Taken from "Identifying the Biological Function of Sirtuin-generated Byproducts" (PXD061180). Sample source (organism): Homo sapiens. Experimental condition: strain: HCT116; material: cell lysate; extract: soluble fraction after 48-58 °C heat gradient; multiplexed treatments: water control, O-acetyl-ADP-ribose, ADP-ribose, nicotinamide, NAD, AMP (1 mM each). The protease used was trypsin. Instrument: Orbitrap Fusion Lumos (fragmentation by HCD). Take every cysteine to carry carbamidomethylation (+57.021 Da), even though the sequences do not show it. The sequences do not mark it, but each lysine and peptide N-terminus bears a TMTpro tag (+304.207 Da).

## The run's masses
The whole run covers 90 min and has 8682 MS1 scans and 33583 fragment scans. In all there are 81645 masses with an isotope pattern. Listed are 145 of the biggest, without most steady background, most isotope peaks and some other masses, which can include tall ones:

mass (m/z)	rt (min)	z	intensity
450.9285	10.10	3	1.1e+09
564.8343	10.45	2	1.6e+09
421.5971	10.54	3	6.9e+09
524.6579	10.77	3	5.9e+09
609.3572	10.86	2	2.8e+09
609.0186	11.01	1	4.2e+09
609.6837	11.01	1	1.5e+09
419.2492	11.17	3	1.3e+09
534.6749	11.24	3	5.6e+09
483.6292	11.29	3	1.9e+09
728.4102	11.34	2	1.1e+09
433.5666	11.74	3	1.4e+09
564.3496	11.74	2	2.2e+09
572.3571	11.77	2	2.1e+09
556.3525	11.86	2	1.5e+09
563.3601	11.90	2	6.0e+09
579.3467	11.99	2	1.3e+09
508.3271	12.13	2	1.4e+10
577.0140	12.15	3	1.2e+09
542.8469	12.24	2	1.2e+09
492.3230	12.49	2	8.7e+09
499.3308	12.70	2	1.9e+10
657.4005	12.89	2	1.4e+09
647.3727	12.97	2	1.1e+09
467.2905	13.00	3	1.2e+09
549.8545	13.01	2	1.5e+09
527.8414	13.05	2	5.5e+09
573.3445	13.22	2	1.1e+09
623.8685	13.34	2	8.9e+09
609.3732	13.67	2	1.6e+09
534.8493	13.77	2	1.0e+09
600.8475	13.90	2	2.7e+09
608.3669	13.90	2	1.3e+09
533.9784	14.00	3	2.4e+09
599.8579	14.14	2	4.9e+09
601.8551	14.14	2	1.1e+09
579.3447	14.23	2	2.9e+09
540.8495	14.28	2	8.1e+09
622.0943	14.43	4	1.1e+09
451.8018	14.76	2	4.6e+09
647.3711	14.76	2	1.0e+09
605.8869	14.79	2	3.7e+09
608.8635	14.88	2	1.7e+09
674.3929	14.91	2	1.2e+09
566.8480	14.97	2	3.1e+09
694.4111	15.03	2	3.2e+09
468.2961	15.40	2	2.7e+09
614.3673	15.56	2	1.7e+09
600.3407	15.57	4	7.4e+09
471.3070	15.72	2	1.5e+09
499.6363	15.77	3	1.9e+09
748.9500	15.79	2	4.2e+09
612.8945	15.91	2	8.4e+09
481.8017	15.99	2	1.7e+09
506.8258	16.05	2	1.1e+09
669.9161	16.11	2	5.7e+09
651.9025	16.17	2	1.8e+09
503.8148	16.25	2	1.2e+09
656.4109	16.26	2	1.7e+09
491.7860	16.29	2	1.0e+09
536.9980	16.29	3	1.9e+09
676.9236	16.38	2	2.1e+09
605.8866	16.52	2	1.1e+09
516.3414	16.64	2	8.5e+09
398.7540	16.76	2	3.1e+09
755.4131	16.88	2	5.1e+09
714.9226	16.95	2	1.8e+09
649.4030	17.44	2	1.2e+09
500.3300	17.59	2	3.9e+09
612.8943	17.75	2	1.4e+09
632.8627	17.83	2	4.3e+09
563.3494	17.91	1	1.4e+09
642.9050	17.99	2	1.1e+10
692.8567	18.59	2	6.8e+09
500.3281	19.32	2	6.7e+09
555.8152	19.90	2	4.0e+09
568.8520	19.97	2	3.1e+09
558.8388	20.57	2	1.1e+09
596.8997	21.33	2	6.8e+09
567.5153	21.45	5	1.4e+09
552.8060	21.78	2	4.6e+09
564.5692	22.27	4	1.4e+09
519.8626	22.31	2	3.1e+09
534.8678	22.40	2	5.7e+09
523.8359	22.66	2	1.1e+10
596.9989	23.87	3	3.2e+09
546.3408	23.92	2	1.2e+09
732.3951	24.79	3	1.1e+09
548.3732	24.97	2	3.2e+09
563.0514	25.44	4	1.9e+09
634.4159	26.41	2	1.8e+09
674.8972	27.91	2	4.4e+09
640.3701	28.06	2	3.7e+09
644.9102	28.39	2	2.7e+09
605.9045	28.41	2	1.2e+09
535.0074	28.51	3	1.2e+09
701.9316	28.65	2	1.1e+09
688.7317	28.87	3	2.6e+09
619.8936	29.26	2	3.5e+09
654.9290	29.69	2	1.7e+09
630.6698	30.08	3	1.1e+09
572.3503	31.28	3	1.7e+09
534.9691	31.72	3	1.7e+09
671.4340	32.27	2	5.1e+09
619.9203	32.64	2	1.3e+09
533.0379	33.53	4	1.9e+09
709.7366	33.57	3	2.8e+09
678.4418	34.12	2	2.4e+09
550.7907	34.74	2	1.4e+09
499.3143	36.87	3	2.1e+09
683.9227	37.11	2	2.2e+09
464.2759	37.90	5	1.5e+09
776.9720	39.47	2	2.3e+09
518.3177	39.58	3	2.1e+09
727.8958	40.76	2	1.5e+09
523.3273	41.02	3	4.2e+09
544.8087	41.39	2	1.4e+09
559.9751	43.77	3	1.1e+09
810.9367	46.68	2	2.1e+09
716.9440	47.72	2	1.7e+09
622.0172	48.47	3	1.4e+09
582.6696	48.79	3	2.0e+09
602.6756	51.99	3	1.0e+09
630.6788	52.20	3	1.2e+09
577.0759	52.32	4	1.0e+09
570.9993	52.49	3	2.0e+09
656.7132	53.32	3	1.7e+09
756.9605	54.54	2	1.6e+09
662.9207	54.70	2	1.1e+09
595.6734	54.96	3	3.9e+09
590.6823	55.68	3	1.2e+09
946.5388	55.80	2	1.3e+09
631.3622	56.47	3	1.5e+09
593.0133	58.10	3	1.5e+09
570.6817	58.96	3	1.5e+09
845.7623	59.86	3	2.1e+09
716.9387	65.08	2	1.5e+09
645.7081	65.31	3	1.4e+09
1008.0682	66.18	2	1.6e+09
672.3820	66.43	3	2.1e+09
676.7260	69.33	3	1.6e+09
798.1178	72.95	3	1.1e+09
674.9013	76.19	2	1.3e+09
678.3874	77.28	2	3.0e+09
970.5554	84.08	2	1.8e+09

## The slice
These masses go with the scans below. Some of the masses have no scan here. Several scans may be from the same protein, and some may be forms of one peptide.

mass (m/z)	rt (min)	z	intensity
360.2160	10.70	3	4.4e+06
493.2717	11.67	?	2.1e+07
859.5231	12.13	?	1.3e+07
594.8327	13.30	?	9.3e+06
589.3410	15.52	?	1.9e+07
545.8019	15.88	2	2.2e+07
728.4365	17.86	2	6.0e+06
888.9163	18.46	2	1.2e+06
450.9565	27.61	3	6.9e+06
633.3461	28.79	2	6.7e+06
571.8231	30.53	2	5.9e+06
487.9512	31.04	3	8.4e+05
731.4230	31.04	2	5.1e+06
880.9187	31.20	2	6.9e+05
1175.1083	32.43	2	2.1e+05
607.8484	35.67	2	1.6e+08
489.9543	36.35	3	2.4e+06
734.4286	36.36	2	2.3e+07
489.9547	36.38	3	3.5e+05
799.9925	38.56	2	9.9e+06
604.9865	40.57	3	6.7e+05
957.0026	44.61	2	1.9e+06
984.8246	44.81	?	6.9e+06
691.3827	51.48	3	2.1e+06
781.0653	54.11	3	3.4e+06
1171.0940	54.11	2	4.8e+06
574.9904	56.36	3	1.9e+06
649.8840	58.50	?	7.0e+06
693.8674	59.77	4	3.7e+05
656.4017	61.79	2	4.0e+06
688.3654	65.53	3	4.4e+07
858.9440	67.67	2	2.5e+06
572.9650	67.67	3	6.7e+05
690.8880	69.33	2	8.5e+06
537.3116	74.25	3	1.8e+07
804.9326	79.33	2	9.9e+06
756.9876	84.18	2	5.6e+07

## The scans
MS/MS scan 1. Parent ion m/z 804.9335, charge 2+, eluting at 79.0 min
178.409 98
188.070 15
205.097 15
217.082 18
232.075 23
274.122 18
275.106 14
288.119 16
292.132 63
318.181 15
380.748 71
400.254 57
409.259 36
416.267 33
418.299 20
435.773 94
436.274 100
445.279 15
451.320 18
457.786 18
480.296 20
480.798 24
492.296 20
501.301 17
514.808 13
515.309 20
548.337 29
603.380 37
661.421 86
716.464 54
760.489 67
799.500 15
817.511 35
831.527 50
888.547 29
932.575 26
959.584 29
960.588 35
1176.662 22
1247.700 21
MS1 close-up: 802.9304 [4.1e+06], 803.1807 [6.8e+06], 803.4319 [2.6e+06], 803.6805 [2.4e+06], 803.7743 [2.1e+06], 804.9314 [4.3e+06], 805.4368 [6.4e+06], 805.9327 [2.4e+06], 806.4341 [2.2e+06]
Labelled peaks: 274.122 = y_2-18, 288.119 = internal ASE, 292.132 = y_2, 418.299 = b_1, 603.380 = b_3, 716.464 = b_4, 799.500 = b_5-18, 817.511 = b_5, 888.547 = b_6, 959.584 = b_7, 960.588 = b_7 isotope
Top candidate: INALTAASEAACL (99%)

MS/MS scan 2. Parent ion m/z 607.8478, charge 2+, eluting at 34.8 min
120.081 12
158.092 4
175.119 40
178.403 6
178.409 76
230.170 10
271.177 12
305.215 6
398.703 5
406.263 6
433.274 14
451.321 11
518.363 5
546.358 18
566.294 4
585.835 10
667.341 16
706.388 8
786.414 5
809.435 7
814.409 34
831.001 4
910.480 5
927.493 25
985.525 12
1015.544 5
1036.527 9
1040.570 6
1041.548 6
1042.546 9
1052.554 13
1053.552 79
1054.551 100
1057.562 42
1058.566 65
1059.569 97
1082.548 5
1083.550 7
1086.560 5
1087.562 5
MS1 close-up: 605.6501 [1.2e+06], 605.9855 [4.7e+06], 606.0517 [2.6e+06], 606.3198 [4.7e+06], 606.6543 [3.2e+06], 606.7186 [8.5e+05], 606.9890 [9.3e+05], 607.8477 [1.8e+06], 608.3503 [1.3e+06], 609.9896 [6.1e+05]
Labelled peaks: 120.081 = immonium F, 158.092 = y_1-17, 175.119 = y_1, 271.177 = y_2-17, 305.215 = cleaved tag, 406.263 = b_1, 566.294 = b_2, 667.341 = b_3, 786.414 = a_4, 809.435 = y_6, 814.409 = b_4, 927.493 = b_5, 1040.570 = b_6
Top candidate: TCTFILR (99%)

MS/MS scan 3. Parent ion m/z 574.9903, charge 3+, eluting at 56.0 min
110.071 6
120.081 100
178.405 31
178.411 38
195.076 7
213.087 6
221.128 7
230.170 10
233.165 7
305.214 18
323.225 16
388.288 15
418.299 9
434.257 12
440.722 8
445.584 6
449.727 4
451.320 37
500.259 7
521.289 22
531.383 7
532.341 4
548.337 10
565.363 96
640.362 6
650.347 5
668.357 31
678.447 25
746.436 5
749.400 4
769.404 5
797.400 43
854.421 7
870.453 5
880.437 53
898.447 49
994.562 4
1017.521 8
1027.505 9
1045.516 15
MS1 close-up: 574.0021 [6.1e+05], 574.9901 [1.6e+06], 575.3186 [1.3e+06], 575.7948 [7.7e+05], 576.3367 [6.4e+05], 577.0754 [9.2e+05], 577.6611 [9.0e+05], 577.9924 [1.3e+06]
Labelled peaks: 120.081 = immonium F, 305.214 = cleaved tag, 434.257 = b_1, 451.320 = y_1, 521.289 = b_2, 548.337 = y_2-17, 565.363 = y_2, 640.362 = a_3, 650.347 = b_3-18, 668.357 = b_3, 678.447 = y_3, 769.404 = a_4, 797.400 = b_4, 870.453 = a_5, 880.437 = b_5-18, 898.447 = b_5, 1017.521 = a_6, 1027.505 = b_6-18, 1045.516 = b_6
Top candidate: ESFETFINK (99%)

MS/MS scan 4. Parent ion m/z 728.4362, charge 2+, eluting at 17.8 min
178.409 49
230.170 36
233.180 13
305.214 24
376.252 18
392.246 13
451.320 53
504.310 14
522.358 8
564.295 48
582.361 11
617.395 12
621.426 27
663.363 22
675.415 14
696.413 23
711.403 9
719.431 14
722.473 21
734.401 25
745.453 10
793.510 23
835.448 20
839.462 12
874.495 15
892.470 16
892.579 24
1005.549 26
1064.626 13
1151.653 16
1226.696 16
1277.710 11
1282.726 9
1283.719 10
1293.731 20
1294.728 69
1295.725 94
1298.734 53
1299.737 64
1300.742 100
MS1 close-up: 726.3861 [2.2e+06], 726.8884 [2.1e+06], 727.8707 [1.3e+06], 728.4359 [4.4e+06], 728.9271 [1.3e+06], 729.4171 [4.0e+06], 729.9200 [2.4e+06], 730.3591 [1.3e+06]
Labelled peaks: 305.214 = cleaved tag, 392.246 = b_1, 451.320 = y_1, 504.310 = y_7^2+, 564.295 = b_3, 621.426 = y_3, 663.363 = b_4, 719.431 = precursor-18^2+, 722.473 = y_4, 734.401 = b_5, 793.510 = y_5, 835.448 = b_6, 892.470 = b_7, 892.579 = y_6, 1005.549 = b_8, 1064.626 = y_8
Top candidate: SGDVATGLK (99%)

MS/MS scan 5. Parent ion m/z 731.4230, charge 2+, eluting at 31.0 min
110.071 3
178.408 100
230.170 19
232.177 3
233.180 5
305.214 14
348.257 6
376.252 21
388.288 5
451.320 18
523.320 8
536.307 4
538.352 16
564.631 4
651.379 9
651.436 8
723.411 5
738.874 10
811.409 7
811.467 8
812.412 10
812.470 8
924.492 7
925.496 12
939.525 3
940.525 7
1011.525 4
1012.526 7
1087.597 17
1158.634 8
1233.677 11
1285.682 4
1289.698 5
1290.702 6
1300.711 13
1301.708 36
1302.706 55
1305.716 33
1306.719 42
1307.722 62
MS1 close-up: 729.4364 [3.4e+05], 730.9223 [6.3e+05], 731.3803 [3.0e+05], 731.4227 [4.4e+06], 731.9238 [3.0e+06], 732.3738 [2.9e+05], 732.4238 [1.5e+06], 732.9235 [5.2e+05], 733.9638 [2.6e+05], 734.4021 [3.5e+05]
Labelled peaks: 305.214 = cleaved tag, 348.257 = a_1, 376.252 = b_1, 451.320 = y_1, 523.320 = b_2, 538.352 = y_2, 651.379 = b_3, 651.436 = y_3, 811.409 = b_4, 811.467 = y_4, 812.470 = y_4 isotope, 924.492 = b_5, 939.525 = y_5, 1011.525 = b_6
Top candidate: AFQCLSK (99%)

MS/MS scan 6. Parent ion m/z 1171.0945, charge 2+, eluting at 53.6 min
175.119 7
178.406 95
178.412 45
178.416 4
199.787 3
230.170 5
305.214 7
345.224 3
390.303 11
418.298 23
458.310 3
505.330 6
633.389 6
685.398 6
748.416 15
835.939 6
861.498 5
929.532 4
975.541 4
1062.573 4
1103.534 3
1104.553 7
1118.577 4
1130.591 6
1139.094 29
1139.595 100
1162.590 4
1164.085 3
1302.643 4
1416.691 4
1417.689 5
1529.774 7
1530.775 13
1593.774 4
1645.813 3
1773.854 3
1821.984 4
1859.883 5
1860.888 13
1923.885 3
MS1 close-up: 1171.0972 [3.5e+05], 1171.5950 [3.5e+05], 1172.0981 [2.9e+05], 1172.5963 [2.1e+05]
Labelled peaks: 175.119 = y_1, 305.214 = cleaved tag, 345.224 = y_3, 390.303 = a_1, 418.298 = b_1, 458.310 = y_4, 505.330 = b_2, 633.389 = b_4, 685.398 = y_7-64, 748.416 = b_5, 861.498 = b_6, 975.541 = b_7, 1062.573 = b_8, 1139.094 = precursor-64^2+, 1162.590 = precursor-17^2+, 1302.643 = y_12-64, 1416.691 = y_13-64, 1417.689 = y_13-64 isotope, 1529.774 = y_14-64, 1593.774 = y_14, 1859.883 = y_18-64, 1923.885 = y_18
Top candidate: ISGADINSICQESGM[+15.9949]LAVR (99%)

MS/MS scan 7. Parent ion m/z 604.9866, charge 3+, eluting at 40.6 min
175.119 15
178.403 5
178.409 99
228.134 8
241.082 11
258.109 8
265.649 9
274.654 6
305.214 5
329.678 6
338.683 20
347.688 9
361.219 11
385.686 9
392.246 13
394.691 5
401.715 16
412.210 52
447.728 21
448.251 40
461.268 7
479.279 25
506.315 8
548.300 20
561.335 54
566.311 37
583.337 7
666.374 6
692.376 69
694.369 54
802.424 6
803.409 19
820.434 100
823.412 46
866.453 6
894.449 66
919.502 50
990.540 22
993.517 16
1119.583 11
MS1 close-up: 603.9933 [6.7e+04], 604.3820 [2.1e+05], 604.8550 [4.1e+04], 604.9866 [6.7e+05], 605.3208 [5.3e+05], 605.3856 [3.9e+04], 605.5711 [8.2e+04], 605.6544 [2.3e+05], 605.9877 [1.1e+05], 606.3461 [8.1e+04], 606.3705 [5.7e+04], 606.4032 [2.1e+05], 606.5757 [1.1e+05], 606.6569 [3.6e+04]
Labelled peaks: 175.119 = y_1, 228.134 = internal VQ, 258.109 = internal QE, 305.214 = cleaved tag, 361.219 = y_3, 392.246 = b_1, 401.715 = y_7-18^2+, 448.251 = y_4, 461.268 = b_2-18, 479.279 = b_2, 548.300 = b_3-18, 561.335 = y_5, 566.311 = b_3, 666.374 = a_4, 692.376 = y_6, 694.369 = b_4, 802.424 = y_7-18, 803.409 = y_7-17, 820.434 = y_7, 823.412 = b_5, 866.453 = a_6, 894.449 = b_6, 919.502 = y_8, 990.540 = y_9, 993.517 = b_7, 1119.583 = y_10
Top candidate: SSSQEAVQMLSSVR (99%)

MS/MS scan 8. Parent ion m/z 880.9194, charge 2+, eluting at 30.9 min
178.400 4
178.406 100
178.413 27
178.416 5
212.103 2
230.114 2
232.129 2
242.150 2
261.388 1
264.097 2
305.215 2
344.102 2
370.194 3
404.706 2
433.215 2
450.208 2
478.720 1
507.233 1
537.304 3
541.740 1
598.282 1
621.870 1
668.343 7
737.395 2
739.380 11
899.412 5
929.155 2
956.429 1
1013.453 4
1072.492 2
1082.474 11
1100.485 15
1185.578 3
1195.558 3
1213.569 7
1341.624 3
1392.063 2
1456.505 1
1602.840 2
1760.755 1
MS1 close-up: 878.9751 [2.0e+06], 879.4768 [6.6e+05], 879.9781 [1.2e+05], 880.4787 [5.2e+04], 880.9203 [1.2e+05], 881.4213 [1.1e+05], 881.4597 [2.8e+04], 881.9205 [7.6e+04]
Labelled peaks: 232.129 = y_2, 305.215 = cleaved tag, 537.304 = b_2, 668.343 = b_3, 739.380 = b_4, 899.412 = b_5, 956.429 = b_6, 1013.453 = b_7, 1072.492 = a_8, 1082.474 = b_8-18, 1100.485 = b_8, 1185.578 = a_9, 1195.558 = b_9-18, 1213.569 = b_9, 1341.624 = b_10
Top candidate: TMMACGGSIQTSVN (99%)

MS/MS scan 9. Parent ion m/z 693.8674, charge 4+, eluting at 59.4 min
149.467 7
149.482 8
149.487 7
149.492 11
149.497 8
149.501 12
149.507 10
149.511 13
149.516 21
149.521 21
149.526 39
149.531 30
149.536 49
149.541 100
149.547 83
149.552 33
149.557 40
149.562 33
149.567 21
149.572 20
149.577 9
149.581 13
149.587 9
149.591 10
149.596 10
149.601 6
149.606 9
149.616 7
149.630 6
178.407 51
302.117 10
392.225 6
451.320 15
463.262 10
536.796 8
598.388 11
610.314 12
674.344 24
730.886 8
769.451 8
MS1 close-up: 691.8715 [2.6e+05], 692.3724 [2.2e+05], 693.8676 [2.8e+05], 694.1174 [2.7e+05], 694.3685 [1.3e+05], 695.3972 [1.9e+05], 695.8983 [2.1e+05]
Labelled peaks: 392.225 = b_4^2+, 451.320 = y_1, 463.262 = b_6^2+, 536.796 = b_7^2+, 598.388 = y_2, 610.314 = b_8^2+, 674.344 = b_9^2+, 730.886 = b_10^2+, 769.451 = y_4
Top candidate: LNHNAAFM[+15.9949]QIPM[+15.9949]GLEGNFK (90%)

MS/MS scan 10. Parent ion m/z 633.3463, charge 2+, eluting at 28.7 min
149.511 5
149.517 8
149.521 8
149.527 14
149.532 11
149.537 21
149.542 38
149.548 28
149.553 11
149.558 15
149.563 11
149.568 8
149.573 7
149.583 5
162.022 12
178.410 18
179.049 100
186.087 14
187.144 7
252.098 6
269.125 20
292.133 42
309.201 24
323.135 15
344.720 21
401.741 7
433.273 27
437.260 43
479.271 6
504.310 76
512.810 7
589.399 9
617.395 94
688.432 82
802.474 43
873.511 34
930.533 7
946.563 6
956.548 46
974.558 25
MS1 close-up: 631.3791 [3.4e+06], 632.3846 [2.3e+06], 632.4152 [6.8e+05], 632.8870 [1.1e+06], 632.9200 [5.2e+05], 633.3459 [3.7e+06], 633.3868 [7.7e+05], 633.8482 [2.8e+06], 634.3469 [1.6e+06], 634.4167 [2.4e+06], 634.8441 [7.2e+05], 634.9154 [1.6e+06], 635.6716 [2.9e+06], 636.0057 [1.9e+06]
Labelled peaks: 179.049 = y_1, 186.087 = internal AN, 292.133 = y_2, 433.273 = b_1, 504.310 = b_2, 589.399 = a_3, 617.395 = b_3, 688.432 = b_4, 802.474 = b_5, 873.511 = b_6, 946.563 = a_7, 956.548 = b_7-18, 974.558 = b_7
Top candidate: QALANATLC (99%)

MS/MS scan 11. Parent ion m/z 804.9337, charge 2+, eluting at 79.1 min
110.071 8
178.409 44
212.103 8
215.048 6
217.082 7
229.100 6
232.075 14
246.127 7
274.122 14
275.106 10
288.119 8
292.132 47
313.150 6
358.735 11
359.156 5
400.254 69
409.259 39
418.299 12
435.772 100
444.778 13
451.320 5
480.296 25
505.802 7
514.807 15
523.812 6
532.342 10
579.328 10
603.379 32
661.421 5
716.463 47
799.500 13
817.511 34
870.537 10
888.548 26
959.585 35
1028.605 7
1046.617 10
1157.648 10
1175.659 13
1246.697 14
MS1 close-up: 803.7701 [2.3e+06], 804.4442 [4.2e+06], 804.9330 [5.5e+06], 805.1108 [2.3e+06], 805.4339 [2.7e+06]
Same precursor as scan 1 and at about the same time. The peaks in common include scan 1's b_1, b_3, b_4, b_5, b_6, b_7 and y_2.
Labelled peaks: 217.082 = internal SE, 232.075 = internal AC, 274.122 = y_2-18, 288.119 = internal ASE, 292.132 = y_2, 359.156 = internal AASE, 418.299 = b_1, 532.342 = b_2, 603.379 = b_3, 716.463 = b_4, 799.500 = b_5-18, 817.511 = b_5, 870.537 = b_6-18, 888.548 = b_6, 959.585 = b_7, 1028.605 = b_8-18, 1046.617 = b_8, 1157.648 = b_9-18, 1175.659 = b_9, 1246.697 = b_10
Top candidate: INALTAASEAACL (99%)

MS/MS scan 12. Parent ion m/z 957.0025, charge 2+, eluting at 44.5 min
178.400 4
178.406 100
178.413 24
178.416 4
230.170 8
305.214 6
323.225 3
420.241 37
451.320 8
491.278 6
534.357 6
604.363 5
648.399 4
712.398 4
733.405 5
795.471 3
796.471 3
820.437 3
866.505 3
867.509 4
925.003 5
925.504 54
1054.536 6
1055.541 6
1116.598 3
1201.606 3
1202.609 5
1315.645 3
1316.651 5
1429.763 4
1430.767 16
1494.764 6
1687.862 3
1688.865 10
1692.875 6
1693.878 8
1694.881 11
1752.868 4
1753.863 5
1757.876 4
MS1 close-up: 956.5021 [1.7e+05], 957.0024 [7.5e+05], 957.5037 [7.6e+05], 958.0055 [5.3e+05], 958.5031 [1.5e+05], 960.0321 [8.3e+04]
Labelled peaks: 305.214 = cleaved tag, 420.241 = b_1, 451.320 = y_1, 491.278 = b_2, 534.357 = y_2-64, 604.363 = b_3, 648.399 = y_3-64, 712.398 = y_3, 733.405 = b_4, 795.471 = y_4-64, 820.437 = b_5, 866.505 = y_5-64, 925.003 = precursor-64^2+, 1054.536 = b_7, 1055.541 = b_7 isotope, 1116.598 = y_7-64, 1201.606 = b_8, 1315.645 = b_9, 1316.651 = b_9 isotope, 1429.763 = y_10-64
Top candidate: N[+0.9840]ALESYAFNM[+15.9949]K (99%)

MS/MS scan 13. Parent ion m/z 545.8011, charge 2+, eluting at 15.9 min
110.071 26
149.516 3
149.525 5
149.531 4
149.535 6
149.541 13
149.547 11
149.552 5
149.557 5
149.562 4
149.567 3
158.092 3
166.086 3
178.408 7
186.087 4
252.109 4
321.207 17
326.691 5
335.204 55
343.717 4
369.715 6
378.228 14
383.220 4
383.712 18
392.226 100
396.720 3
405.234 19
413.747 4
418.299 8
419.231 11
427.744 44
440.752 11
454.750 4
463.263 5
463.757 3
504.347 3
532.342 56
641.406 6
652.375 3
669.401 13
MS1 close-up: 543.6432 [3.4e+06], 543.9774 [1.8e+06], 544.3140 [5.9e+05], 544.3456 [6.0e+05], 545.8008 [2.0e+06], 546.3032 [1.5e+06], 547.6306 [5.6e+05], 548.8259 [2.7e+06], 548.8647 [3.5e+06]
Labelled peaks: 110.071 = immonium H, 158.092 = internal NA-28, 166.086 = y_1, 186.087 = internal NA, 252.109 = internal NH, 383.220 = b_4-18^2+, 383.712 = b_4-17^2+, 392.226 = b_4^2+, 418.299 = b_1, 419.231 = b_5-17^2+, 427.744 = b_5^2+, 454.750 = b_6-17^2+, 463.263 = b_6^2+, 504.347 = a_2, 532.342 = b_2, 641.406 = a_3, 652.375 = b_3-17, 669.401 = b_3
Top candidate: LNHNAAF (98%)

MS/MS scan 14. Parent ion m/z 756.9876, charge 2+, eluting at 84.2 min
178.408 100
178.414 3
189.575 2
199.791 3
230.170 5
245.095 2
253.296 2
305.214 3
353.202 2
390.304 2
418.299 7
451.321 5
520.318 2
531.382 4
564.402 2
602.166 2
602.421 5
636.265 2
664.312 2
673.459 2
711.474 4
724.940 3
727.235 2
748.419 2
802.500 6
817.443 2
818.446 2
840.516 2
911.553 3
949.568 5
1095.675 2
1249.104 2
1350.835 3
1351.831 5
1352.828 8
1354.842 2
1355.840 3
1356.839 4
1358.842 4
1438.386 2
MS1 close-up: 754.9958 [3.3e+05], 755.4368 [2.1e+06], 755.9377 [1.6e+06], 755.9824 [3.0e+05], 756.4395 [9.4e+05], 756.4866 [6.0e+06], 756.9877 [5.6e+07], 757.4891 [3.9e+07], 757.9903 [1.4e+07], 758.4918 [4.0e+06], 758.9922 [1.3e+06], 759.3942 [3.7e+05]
Labelled peaks: 305.214 = cleaved tag, 390.304 = a_1, 418.299 = b_1, 451.321 = y_1, 531.382 = b_2, 564.402 = y_2, 602.421 = b_3, 673.459 = b_4, 711.474 = y_3, 802.500 = b_5, 840.516 = y_4, 911.553 = y_5, 949.568 = b_6, 1095.675 = y_7
Top candidate: LLAAEFLK (99%)

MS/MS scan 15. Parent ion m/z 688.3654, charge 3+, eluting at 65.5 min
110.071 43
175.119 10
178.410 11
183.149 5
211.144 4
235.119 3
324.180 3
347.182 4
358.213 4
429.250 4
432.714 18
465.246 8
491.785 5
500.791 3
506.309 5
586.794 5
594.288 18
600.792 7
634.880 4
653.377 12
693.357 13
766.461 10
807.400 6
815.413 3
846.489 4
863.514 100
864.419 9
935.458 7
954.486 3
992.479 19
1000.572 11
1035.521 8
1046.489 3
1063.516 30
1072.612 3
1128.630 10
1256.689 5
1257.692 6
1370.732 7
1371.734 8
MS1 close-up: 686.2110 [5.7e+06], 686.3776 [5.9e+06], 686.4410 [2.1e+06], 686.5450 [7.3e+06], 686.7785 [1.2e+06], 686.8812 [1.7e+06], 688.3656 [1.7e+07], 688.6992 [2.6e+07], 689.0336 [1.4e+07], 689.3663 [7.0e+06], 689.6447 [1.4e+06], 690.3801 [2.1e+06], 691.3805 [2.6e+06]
Labelled peaks: 110.071 = immonium H, 175.119 = y_1, 183.149 = internal PL-28, 211.144 = internal PL, 235.119 = internal HP, 358.213 = internal PLF, 429.250 = internal PLFA, 465.246 = b_1, 500.791 = y_8^2+, 506.309 = y_4, 594.288 = b_2, 600.792 = b_9^2+, 653.377 = y_5, 693.357 = b_3, 766.461 = y_6, 807.400 = b_4, 846.489 = y_7-17, 863.514 = y_7, 864.419 = b_5, 935.458 = b_6, 992.479 = b_7, 1000.572 = y_8, 1035.521 = a_8, 1046.489 = b_8-17, 1063.516 = b_8, 1128.630 = y_10, 1256.689 = y_12, 1257.692 = y_12 isotope, 1370.732 = y_13, 1371.734 = y_13 isotope
Top candidate: CEVNGAGAHPLFAFLR (99%)

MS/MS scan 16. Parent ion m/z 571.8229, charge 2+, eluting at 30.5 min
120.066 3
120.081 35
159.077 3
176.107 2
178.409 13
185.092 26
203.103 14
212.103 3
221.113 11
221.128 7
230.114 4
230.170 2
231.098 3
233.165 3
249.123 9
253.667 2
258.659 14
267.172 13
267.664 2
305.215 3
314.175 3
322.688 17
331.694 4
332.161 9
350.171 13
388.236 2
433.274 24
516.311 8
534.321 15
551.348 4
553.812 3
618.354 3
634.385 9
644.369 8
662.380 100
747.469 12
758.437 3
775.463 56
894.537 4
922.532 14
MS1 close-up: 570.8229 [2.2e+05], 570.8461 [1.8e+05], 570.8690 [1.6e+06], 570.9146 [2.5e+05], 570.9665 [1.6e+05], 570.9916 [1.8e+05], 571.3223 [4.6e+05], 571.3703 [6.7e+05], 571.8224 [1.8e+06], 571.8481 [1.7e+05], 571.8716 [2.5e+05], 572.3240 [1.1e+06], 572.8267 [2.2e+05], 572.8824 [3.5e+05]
Labelled peaks: 120.066 = y_1, 120.081 = immonium F, 203.103 = y_2-18, 212.103 = internal TQ-18, 221.113 = y_2, 221.128 = internal FT-28, 230.114 = internal TQ, 249.123 = internal FT, 305.215 = cleaved tag, 350.171 = y_3-18, 433.274 = b_1, 516.311 = b_2-18, 534.321 = b_2, 634.385 = a_3, 644.369 = b_3-18, 662.380 = b_3, 747.469 = a_4, 758.437 = b_4-17, 775.463 = b_4, 894.537 = a_5, 922.532 = b_5
Top candidate: QTQIFTT (99%)

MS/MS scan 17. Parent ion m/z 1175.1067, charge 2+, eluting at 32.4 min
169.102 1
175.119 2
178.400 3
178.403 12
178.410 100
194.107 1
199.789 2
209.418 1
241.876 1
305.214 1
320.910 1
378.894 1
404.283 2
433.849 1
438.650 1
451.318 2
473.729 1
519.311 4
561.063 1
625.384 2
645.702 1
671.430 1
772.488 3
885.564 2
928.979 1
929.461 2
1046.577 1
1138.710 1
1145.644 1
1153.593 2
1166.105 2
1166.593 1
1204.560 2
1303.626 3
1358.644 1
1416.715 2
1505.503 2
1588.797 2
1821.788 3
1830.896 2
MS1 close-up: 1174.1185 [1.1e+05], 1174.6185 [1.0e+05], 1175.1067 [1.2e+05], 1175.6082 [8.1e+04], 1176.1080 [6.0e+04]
Labelled peaks: 175.119 = y_1, 305.214 = cleaved tag, 404.283 = b_1, 519.311 = b_2, 1046.577 = b_7, 1145.644 = b_8, 1166.105 = precursor-18^2+, 1166.593 = precursor-17^2+, 1204.560 = y_11, 1303.626 = y_12, 1416.715 = y_13, 1588.797 = y_15, 1830.896 = y_17
Top candidate: VDQNTAIVGSTTGSNYYVR (90%)

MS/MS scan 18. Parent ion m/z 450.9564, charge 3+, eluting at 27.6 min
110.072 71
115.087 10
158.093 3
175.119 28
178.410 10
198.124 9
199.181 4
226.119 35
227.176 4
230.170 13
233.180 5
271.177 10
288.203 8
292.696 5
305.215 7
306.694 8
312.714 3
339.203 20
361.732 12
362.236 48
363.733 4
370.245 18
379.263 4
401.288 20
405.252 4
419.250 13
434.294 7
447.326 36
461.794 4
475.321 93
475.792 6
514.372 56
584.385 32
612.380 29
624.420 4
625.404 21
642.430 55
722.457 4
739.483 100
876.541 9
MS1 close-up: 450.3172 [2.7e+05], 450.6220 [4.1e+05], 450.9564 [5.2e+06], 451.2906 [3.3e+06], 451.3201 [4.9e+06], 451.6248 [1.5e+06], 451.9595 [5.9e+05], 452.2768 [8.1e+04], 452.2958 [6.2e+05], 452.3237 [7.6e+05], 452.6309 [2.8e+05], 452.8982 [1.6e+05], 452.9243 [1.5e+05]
Labelled peaks: 110.072 = immonium H, 158.093 = y_1-17, 175.119 = y_1, 198.124 = internal PQ-28, 199.181 = internal II-28, 226.119 = internal PQ, 227.176 = internal II, 271.177 = y_2-17, 288.203 = y_2, 305.215 = cleaved tag, 306.694 = b_3^2+, 339.203 = internal PQI, 361.732 = y_6-17^2+, 362.236 = b_1, 370.245 = y_6^2+, 401.288 = y_3, 419.250 = b_5^2+, 447.326 = a_2, 475.321 = b_2, 475.792 = b_6^2+, 514.372 = y_4, 584.385 = a_3, 612.380 = b_3, 625.404 = y_5-17, 642.430 = y_5, 722.457 = y_6-17, 739.483 = y_6, 876.541 = y_7
Top candidate: GLHPQIIIR (99%)

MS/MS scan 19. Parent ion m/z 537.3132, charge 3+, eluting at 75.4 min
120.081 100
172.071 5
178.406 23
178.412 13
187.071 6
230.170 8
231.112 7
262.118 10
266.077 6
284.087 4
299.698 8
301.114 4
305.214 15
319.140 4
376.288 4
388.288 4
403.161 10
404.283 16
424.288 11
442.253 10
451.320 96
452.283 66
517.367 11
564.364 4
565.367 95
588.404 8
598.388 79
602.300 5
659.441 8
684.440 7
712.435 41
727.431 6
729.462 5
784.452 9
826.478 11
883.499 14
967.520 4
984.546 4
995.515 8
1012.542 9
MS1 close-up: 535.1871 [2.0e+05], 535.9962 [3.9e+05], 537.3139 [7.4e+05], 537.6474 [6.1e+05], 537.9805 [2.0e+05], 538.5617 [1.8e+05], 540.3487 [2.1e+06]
Labelled peaks: 120.081 = immonium F, 172.071 = internal NG, 187.071 = internal GE, 262.118 = internal FN, 299.698 = y_2^2+, 301.114 = internal NGE, 305.214 = cleaved tag, 319.140 = internal FNG, 424.288 = a_1, 451.320 = y_1, 452.283 = b_1, 565.367 = b_2, 598.388 = y_2, 684.440 = a_3, 712.435 = b_3, 727.431 = y_3, 784.452 = y_4, 826.478 = b_4, 883.499 = b_5, 984.546 = a_6, 995.515 = b_6-17, 1012.542 = b_6
Top candidate: FIFNGEFK (99%)

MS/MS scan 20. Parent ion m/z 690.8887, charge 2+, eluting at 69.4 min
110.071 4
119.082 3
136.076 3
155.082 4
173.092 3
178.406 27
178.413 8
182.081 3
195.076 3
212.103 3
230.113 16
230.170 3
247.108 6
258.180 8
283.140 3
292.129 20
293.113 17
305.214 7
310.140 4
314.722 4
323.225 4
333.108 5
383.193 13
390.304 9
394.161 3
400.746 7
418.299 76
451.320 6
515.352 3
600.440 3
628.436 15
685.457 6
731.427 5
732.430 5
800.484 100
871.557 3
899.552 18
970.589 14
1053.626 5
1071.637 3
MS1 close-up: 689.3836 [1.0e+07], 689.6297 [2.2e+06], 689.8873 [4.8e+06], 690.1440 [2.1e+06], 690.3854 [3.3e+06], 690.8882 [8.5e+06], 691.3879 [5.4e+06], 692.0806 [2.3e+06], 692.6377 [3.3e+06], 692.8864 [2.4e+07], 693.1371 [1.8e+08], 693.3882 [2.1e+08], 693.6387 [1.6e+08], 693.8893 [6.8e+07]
Labelled peaks: 136.076 = immonium Y, 155.082 = internal AT-18, 173.092 = internal AT, 182.081 = y_1, 212.103 = internal TQ-18, 230.113 = internal TQ, 292.129 = y_2-18, 293.113 = y_2-17, 305.214 = cleaved tag, 310.140 = y_2, 383.193 = internal PIGD, 390.304 = a_1, 394.161 = y_3-17, 418.299 = b_1, 515.352 = b_2, 600.440 = a_3, 628.436 = b_3, 685.457 = b_4, 800.484 = b_5, 871.557 = a_6, 899.552 = b_6, 970.589 = b_7, 1053.626 = b_8-18, 1071.637 = b_8
Top candidate: LPIGDVATQY (99%)

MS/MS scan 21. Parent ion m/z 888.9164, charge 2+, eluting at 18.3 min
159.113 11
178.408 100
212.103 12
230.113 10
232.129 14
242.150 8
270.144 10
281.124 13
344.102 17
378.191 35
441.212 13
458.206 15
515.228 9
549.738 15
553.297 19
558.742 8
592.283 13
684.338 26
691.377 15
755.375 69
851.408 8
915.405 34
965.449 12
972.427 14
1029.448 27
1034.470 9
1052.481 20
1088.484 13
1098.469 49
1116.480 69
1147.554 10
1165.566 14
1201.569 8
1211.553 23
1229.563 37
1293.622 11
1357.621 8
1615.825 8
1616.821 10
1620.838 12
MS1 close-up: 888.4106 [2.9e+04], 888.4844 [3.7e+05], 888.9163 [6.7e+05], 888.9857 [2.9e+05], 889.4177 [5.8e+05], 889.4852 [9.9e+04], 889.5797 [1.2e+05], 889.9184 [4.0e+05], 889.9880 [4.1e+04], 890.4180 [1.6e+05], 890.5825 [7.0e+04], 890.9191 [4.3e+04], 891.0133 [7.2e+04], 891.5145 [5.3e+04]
Against scan 8, this peptide measures about 15.99 Da heavier. Shared peaks include scan 8's y_2. Shifted by that mass: scan 8's b_2 to 553.297, b_3 to 684.338, b_4 to 755.375, b_5 to 915.405, b_6 to 972.427.
Labelled peaks: 212.103 = internal QT-18, 230.113 = internal QT, 232.129 = y_2, 242.150 = internal IQ, 553.297 = b_2, 684.338 = b_3, 691.377 = b_4-64, 755.375 = b_4, 851.408 = b_5-64, 915.405 = b_5, 965.449 = b_7-64, 972.427 = b_6, 1029.448 = b_7, 1052.481 = b_8-64, 1088.484 = a_8, 1098.469 = b_8-18, 1116.480 = b_8, 1165.566 = b_9-64, 1201.569 = a_9, 1211.553 = b_9-18, 1229.563 = b_9, 1293.622 = b_10-64, 1357.621 = b_10
Top candidate: TM[+15.9949]MACGGSIQTSVN (95%)

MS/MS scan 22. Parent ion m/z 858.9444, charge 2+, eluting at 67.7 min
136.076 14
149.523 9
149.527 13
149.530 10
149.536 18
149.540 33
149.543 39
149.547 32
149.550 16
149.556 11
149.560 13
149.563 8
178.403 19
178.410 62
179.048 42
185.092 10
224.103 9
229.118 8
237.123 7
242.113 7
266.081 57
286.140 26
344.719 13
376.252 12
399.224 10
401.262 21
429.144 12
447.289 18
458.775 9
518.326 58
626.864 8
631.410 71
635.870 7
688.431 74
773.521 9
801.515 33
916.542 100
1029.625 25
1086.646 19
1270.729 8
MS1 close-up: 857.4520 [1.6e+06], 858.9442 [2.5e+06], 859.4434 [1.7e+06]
Labelled peaks: 136.076 = immonium Y, 179.048 = y_1, 229.118 = internal ID, 266.081 = y_2, 286.140 = internal GID, 376.252 = b_1, 399.224 = internal IGID, 429.144 = y_3, 447.289 = b_2, 518.326 = b_3, 631.410 = b_4, 688.431 = b_5, 773.521 = a_6, 801.515 = b_6, 916.542 = b_7, 1029.625 = b_8, 1086.646 = b_9, 1270.729 = b_11-18
Top candidate: AAAIGIDLGTTYSC (99%)

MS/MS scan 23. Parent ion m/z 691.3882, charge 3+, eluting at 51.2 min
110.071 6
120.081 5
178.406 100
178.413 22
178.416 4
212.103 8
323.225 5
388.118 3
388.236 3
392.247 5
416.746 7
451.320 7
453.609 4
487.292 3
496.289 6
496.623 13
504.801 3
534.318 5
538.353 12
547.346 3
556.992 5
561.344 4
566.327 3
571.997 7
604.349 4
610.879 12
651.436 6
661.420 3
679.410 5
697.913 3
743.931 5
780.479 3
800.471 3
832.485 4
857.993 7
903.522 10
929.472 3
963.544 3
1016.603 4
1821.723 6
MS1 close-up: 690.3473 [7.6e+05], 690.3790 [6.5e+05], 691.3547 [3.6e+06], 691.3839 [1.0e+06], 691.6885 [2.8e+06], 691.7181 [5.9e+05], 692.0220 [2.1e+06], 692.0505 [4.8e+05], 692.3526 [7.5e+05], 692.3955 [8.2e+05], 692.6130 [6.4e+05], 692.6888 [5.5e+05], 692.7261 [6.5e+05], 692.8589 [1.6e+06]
Labelled peaks: 392.247 = b_1, 451.320 = y_1, 538.353 = y_2, 651.436 = y_3, 661.420 = b_4, 780.479 = y_4, 832.485 = b_7, 903.522 = b_8, 1016.603 = b_9
Top candidate: SVVAGGGAIEM[+15.9949]ELSK (99%)

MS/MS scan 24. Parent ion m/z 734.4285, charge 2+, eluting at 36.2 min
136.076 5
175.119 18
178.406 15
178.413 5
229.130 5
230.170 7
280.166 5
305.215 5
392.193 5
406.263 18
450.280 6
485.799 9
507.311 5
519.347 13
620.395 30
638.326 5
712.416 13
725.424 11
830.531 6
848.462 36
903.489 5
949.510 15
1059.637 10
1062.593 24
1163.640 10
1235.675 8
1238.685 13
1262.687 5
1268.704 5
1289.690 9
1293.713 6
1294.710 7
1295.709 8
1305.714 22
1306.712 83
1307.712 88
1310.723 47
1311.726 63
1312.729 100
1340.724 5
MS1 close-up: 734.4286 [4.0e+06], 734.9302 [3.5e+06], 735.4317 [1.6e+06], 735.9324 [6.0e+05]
Labelled peaks: 136.076 = immonium Y, 175.119 = y_1, 229.130 = y_2-17, 305.215 = cleaved tag, 392.193 = y_3-17, 406.263 = b_1, 519.347 = b_2, 620.395 = b_3, 638.326 = y_6, 725.424 = precursor-18^2+, 830.531 = b_5, 848.462 = y_8, 949.510 = y_9, 1059.637 = b_8, 1062.593 = y_10
Top candidate: TLTPISAAYAR (99%)

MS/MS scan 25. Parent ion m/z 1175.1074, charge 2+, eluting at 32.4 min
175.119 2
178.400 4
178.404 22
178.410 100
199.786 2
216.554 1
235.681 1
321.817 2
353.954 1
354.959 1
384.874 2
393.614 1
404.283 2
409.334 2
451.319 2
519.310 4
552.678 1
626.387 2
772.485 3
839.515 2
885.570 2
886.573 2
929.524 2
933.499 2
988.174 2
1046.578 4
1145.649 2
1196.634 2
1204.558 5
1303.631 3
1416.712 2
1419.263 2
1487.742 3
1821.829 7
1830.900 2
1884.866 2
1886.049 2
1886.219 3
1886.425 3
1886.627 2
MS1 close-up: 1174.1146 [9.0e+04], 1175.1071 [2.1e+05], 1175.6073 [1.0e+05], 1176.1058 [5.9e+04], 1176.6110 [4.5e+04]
The same precursor as scan 17 and at about the same time. The peaks in common include that scan's b_2, b_7, b_8, y_1, y_11, y_12, y_13 and y_17.
Labelled peaks: 175.119 = y_1, 404.283 = b_1, 519.310 = b_2, 933.499 = b_6, 1046.578 = b_7, 1145.649 = b_8, 1204.558 = y_11, 1303.631 = y_12, 1416.712 = y_13, 1487.742 = y_14, 1830.900 = y_17
Top candidate: VDQNTAIVGSTTGSNYYVR (90%)

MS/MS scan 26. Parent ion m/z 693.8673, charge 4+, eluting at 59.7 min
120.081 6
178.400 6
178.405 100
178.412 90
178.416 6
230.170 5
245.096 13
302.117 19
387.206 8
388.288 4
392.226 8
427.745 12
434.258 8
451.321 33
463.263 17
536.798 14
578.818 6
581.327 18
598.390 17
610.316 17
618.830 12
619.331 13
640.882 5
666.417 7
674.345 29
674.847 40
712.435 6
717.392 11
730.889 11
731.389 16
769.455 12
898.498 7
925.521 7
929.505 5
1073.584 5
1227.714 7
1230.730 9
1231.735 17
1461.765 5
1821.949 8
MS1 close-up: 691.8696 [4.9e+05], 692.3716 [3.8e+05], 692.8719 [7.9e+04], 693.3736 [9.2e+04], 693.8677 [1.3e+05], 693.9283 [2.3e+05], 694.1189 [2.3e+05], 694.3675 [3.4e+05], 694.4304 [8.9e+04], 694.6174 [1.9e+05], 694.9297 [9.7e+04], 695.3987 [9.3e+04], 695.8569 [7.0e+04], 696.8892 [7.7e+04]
Same precursor as scan 9 and at about the same time. Shared peaks include that scan's b_6^2+, b_7^2+, b_8^2+, b_9^2+, b_10^2+, y_1, y_2 and y_4.
Labelled peaks: 120.081 = immonium F, 302.117 = internal PM[+15.9949]G, 392.226 = b_4^2+, 427.745 = b_5^2+, 451.321 = y_1, 463.263 = b_6^2+, 536.798 = b_7^2+, 598.390 = y_2, 610.316 = b_8^2+, 674.345 = b_9^2+, 674.847 = b_9^2+ isotope, 712.435 = y_3, 730.889 = b_10^2+, 731.389 = b_10^2+ isotope, 769.455 = y_4, 898.498 = y_5, 925.521 = b_6
Top candidate: LNHNAAFM[+15.9949]QIPM[+15.9949]GLEGNFK (99%)

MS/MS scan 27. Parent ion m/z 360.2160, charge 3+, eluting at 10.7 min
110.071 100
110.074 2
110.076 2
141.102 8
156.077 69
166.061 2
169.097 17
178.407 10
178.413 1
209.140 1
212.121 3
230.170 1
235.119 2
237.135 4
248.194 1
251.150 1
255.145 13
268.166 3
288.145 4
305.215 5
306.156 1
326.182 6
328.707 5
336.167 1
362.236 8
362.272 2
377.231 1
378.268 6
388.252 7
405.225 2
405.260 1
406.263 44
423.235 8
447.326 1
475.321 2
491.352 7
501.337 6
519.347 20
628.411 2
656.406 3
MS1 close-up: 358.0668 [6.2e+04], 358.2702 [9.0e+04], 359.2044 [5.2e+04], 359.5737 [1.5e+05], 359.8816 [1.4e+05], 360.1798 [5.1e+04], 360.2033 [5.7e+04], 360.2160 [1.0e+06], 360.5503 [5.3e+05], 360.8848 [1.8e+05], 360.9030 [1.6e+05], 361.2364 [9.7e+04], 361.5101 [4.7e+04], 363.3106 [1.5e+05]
Labelled peaks: 110.071 = immonium H, 141.102 = internal PA-28, 156.077 = y_1, 169.097 = internal PA, 212.121 = y_4^2+, 235.119 = internal HP, 237.135 = y_2-18, 251.150 = internal LH, 255.145 = y_2, 268.166 = internal PAV, 305.215 = cleaved tag, 306.156 = internal HPA, 326.182 = y_3, 328.707 = b_3^2+, 377.231 = b_4^2+, 378.268 = a_1, 405.225 = y_4-18, 406.263 = b_1, 423.235 = y_4, 491.352 = a_2, 501.337 = b_2-18, 519.347 = b_2, 628.411 = a_3, 656.406 = b_3
Top candidate: TLHPAVH (99%)

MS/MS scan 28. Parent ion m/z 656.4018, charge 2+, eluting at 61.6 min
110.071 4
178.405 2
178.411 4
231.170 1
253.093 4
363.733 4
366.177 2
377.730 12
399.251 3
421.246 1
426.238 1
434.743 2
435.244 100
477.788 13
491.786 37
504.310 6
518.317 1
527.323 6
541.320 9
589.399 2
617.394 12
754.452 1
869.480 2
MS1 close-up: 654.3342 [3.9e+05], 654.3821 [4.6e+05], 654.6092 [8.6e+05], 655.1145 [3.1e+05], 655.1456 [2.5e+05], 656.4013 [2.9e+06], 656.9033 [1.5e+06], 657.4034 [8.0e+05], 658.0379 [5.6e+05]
Labelled peaks: 110.071 = immonium H, 231.170 = y_2, 253.093 = internal HD, 366.177 = internal IHD, 377.730 = b_4^2+, 426.238 = b_5-18^2+, 435.244 = b_5^2+, 491.786 = b_6^2+, 504.310 = b_2, 541.320 = b_7^2+, 589.399 = a_3, 617.394 = b_3, 754.452 = b_4, 869.480 = b_5
Top candidate: AQIHDLVLV (99%)

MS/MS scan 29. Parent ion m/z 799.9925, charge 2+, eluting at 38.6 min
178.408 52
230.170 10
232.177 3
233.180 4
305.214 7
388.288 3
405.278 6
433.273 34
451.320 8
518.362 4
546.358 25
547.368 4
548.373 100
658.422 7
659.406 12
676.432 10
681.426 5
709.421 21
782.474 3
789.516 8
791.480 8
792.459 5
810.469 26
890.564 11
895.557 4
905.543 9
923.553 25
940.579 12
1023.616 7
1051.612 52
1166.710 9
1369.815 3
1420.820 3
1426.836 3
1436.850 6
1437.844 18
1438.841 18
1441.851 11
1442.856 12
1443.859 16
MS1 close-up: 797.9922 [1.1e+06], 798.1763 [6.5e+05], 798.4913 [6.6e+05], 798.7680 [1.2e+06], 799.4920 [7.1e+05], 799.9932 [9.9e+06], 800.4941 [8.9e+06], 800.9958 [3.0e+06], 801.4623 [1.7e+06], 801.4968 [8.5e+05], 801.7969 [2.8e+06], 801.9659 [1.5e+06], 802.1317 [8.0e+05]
Labelled peaks: 305.214 = cleaved tag, 405.278 = a_1, 433.273 = b_1, 451.320 = y_1, 518.362 = a_2, 546.358 = b_2, 548.373 = y_2, 658.422 = y_3-18, 659.406 = y_3-17, 676.432 = y_3, 681.426 = a_3, 709.421 = b_3, 782.474 = a_4, 789.516 = y_4, 791.480 = precursor-17^2+, 792.459 = b_4-18, 810.469 = b_4, 890.564 = y_5, 895.557 = a_5, 905.543 = b_5-18, 923.553 = b_5, 1023.616 = a_6, 1051.612 = b_6, 1166.710 = y_7
Top candidate: QLYTLQPK (99%)

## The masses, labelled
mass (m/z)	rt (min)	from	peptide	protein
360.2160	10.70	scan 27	TLHPAVH	ATIC
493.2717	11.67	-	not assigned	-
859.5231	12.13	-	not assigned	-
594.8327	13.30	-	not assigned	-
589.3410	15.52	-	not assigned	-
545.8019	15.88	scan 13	LNHNAAF	GFM1
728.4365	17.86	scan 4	SGDVATGLK	TTC27
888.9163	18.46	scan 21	TM[+15.9949]MACGGSIQTSVN	CCT7
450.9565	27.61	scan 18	GLHPQIIIR	CCT7
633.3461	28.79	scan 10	QALANATLC	GFM1
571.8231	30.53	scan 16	QTQIFTT	HSPA1A (or a close relative)
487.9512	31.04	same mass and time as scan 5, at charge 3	AFQCLSK	TTC27
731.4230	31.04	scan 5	AFQCLSK	TTC27
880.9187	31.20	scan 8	TMMACGGSIQTSVN	CCT7
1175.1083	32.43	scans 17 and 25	VDQNTAIVGSTTGSNYYVR	PSMC4
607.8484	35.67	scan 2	TCTFILR	CCT7
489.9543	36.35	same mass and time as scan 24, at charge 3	TLTPISAAYAR	ATIC
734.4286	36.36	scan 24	TLTPISAAYAR	ATIC
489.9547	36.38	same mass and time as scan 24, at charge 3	TLTPISAAYAR	ATIC
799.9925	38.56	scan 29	QLYTLQPK	ATIC
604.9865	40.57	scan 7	SSSQEAVQMLSSVR	TTC27
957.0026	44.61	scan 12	N[+0.9840]ALESYAFNM[+15.9949]K	HSPA1A (or a close relative)
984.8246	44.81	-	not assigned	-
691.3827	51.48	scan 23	SVVAGGGAIEM[+15.9949]ELSK	CCT7
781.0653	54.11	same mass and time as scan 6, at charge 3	ISGADINSICQESGM[+15.9949]LAVR	PSMC4
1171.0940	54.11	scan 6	ISGADINSICQESGM[+15.9949]LAVR	PSMC4
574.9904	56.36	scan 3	ESFETFINK	CUL4A
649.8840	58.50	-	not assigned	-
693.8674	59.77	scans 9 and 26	LNHNAAFM[+15.9949]QIPM[+15.9949]GLEGNFK	GFM1
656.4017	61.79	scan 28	AQIHDLVLV	HSPA1A
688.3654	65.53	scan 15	CEVNGAGAHPLFAFLR	GPX1
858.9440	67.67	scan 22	AAAIGIDLGTTYSC	HSPA1A
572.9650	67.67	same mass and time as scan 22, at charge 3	AAAIGIDLGTTYSC	HSPA1A
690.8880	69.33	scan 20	LPIGDVATQY	CCT7
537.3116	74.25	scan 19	FIFNGEFK	CUL4A
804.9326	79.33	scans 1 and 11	INALTAASEAACL	CCT7
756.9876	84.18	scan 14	LLAAEFLK	CCT7

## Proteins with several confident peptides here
- Scans 1, 2, 8, 11, 14, 18, 20, 21 and 23: 7 peptides of T-complex protein 1 subunit eta (CCT7, Q99832). These scans cover residues 99-106, 115-123, 293-302, 322-335, 369-375, 404-418 and 500-512 of its 543 residues.
- Scans 3 and 19: 2 peptides of Cullin-4A (CUL4A, Q13619). These scans cover residues 392-400 and 654-661 of its 759 residues.
- Scans 4, 5 and 7: 3 peptides of Tetratricopeptide repeat protein 27 (TTC27, Q6P3X3). These scans cover residues 683-691, 733-739 and 779-792 of its 843 residues.
- Scans 6, 17 and 25: 2 peptides of 26S proteasome regulatory subunit 6B (PSMC4, P43686). These scans cover residues 96-114 and 370-388 of its 418 residues.
- Scans 9, 10, 13 and 26: 3 peptides of Elongation factor G, mitochondrial (GFM1, Q96RP9). These scans cover residues 194-212 and 636-644 of its 751 residues.
- Scans 12, 16, 22 and 28: 4 peptides of Heat shock 70 kDa protein 1A (HSPA1A, P0DMV8). These scans cover residues 4-17, 329-337, 424-430 and 540-550 of its 641 residues. 2 of the peptides could also come from a close relative.
- Scans 24, 27 and 29: 3 peptides of Bifunctional purine biosynthesis protein ATIC (ATIC, P31939). These scans cover residues 67-73, 218-225 and 295-305 of its 592 residues.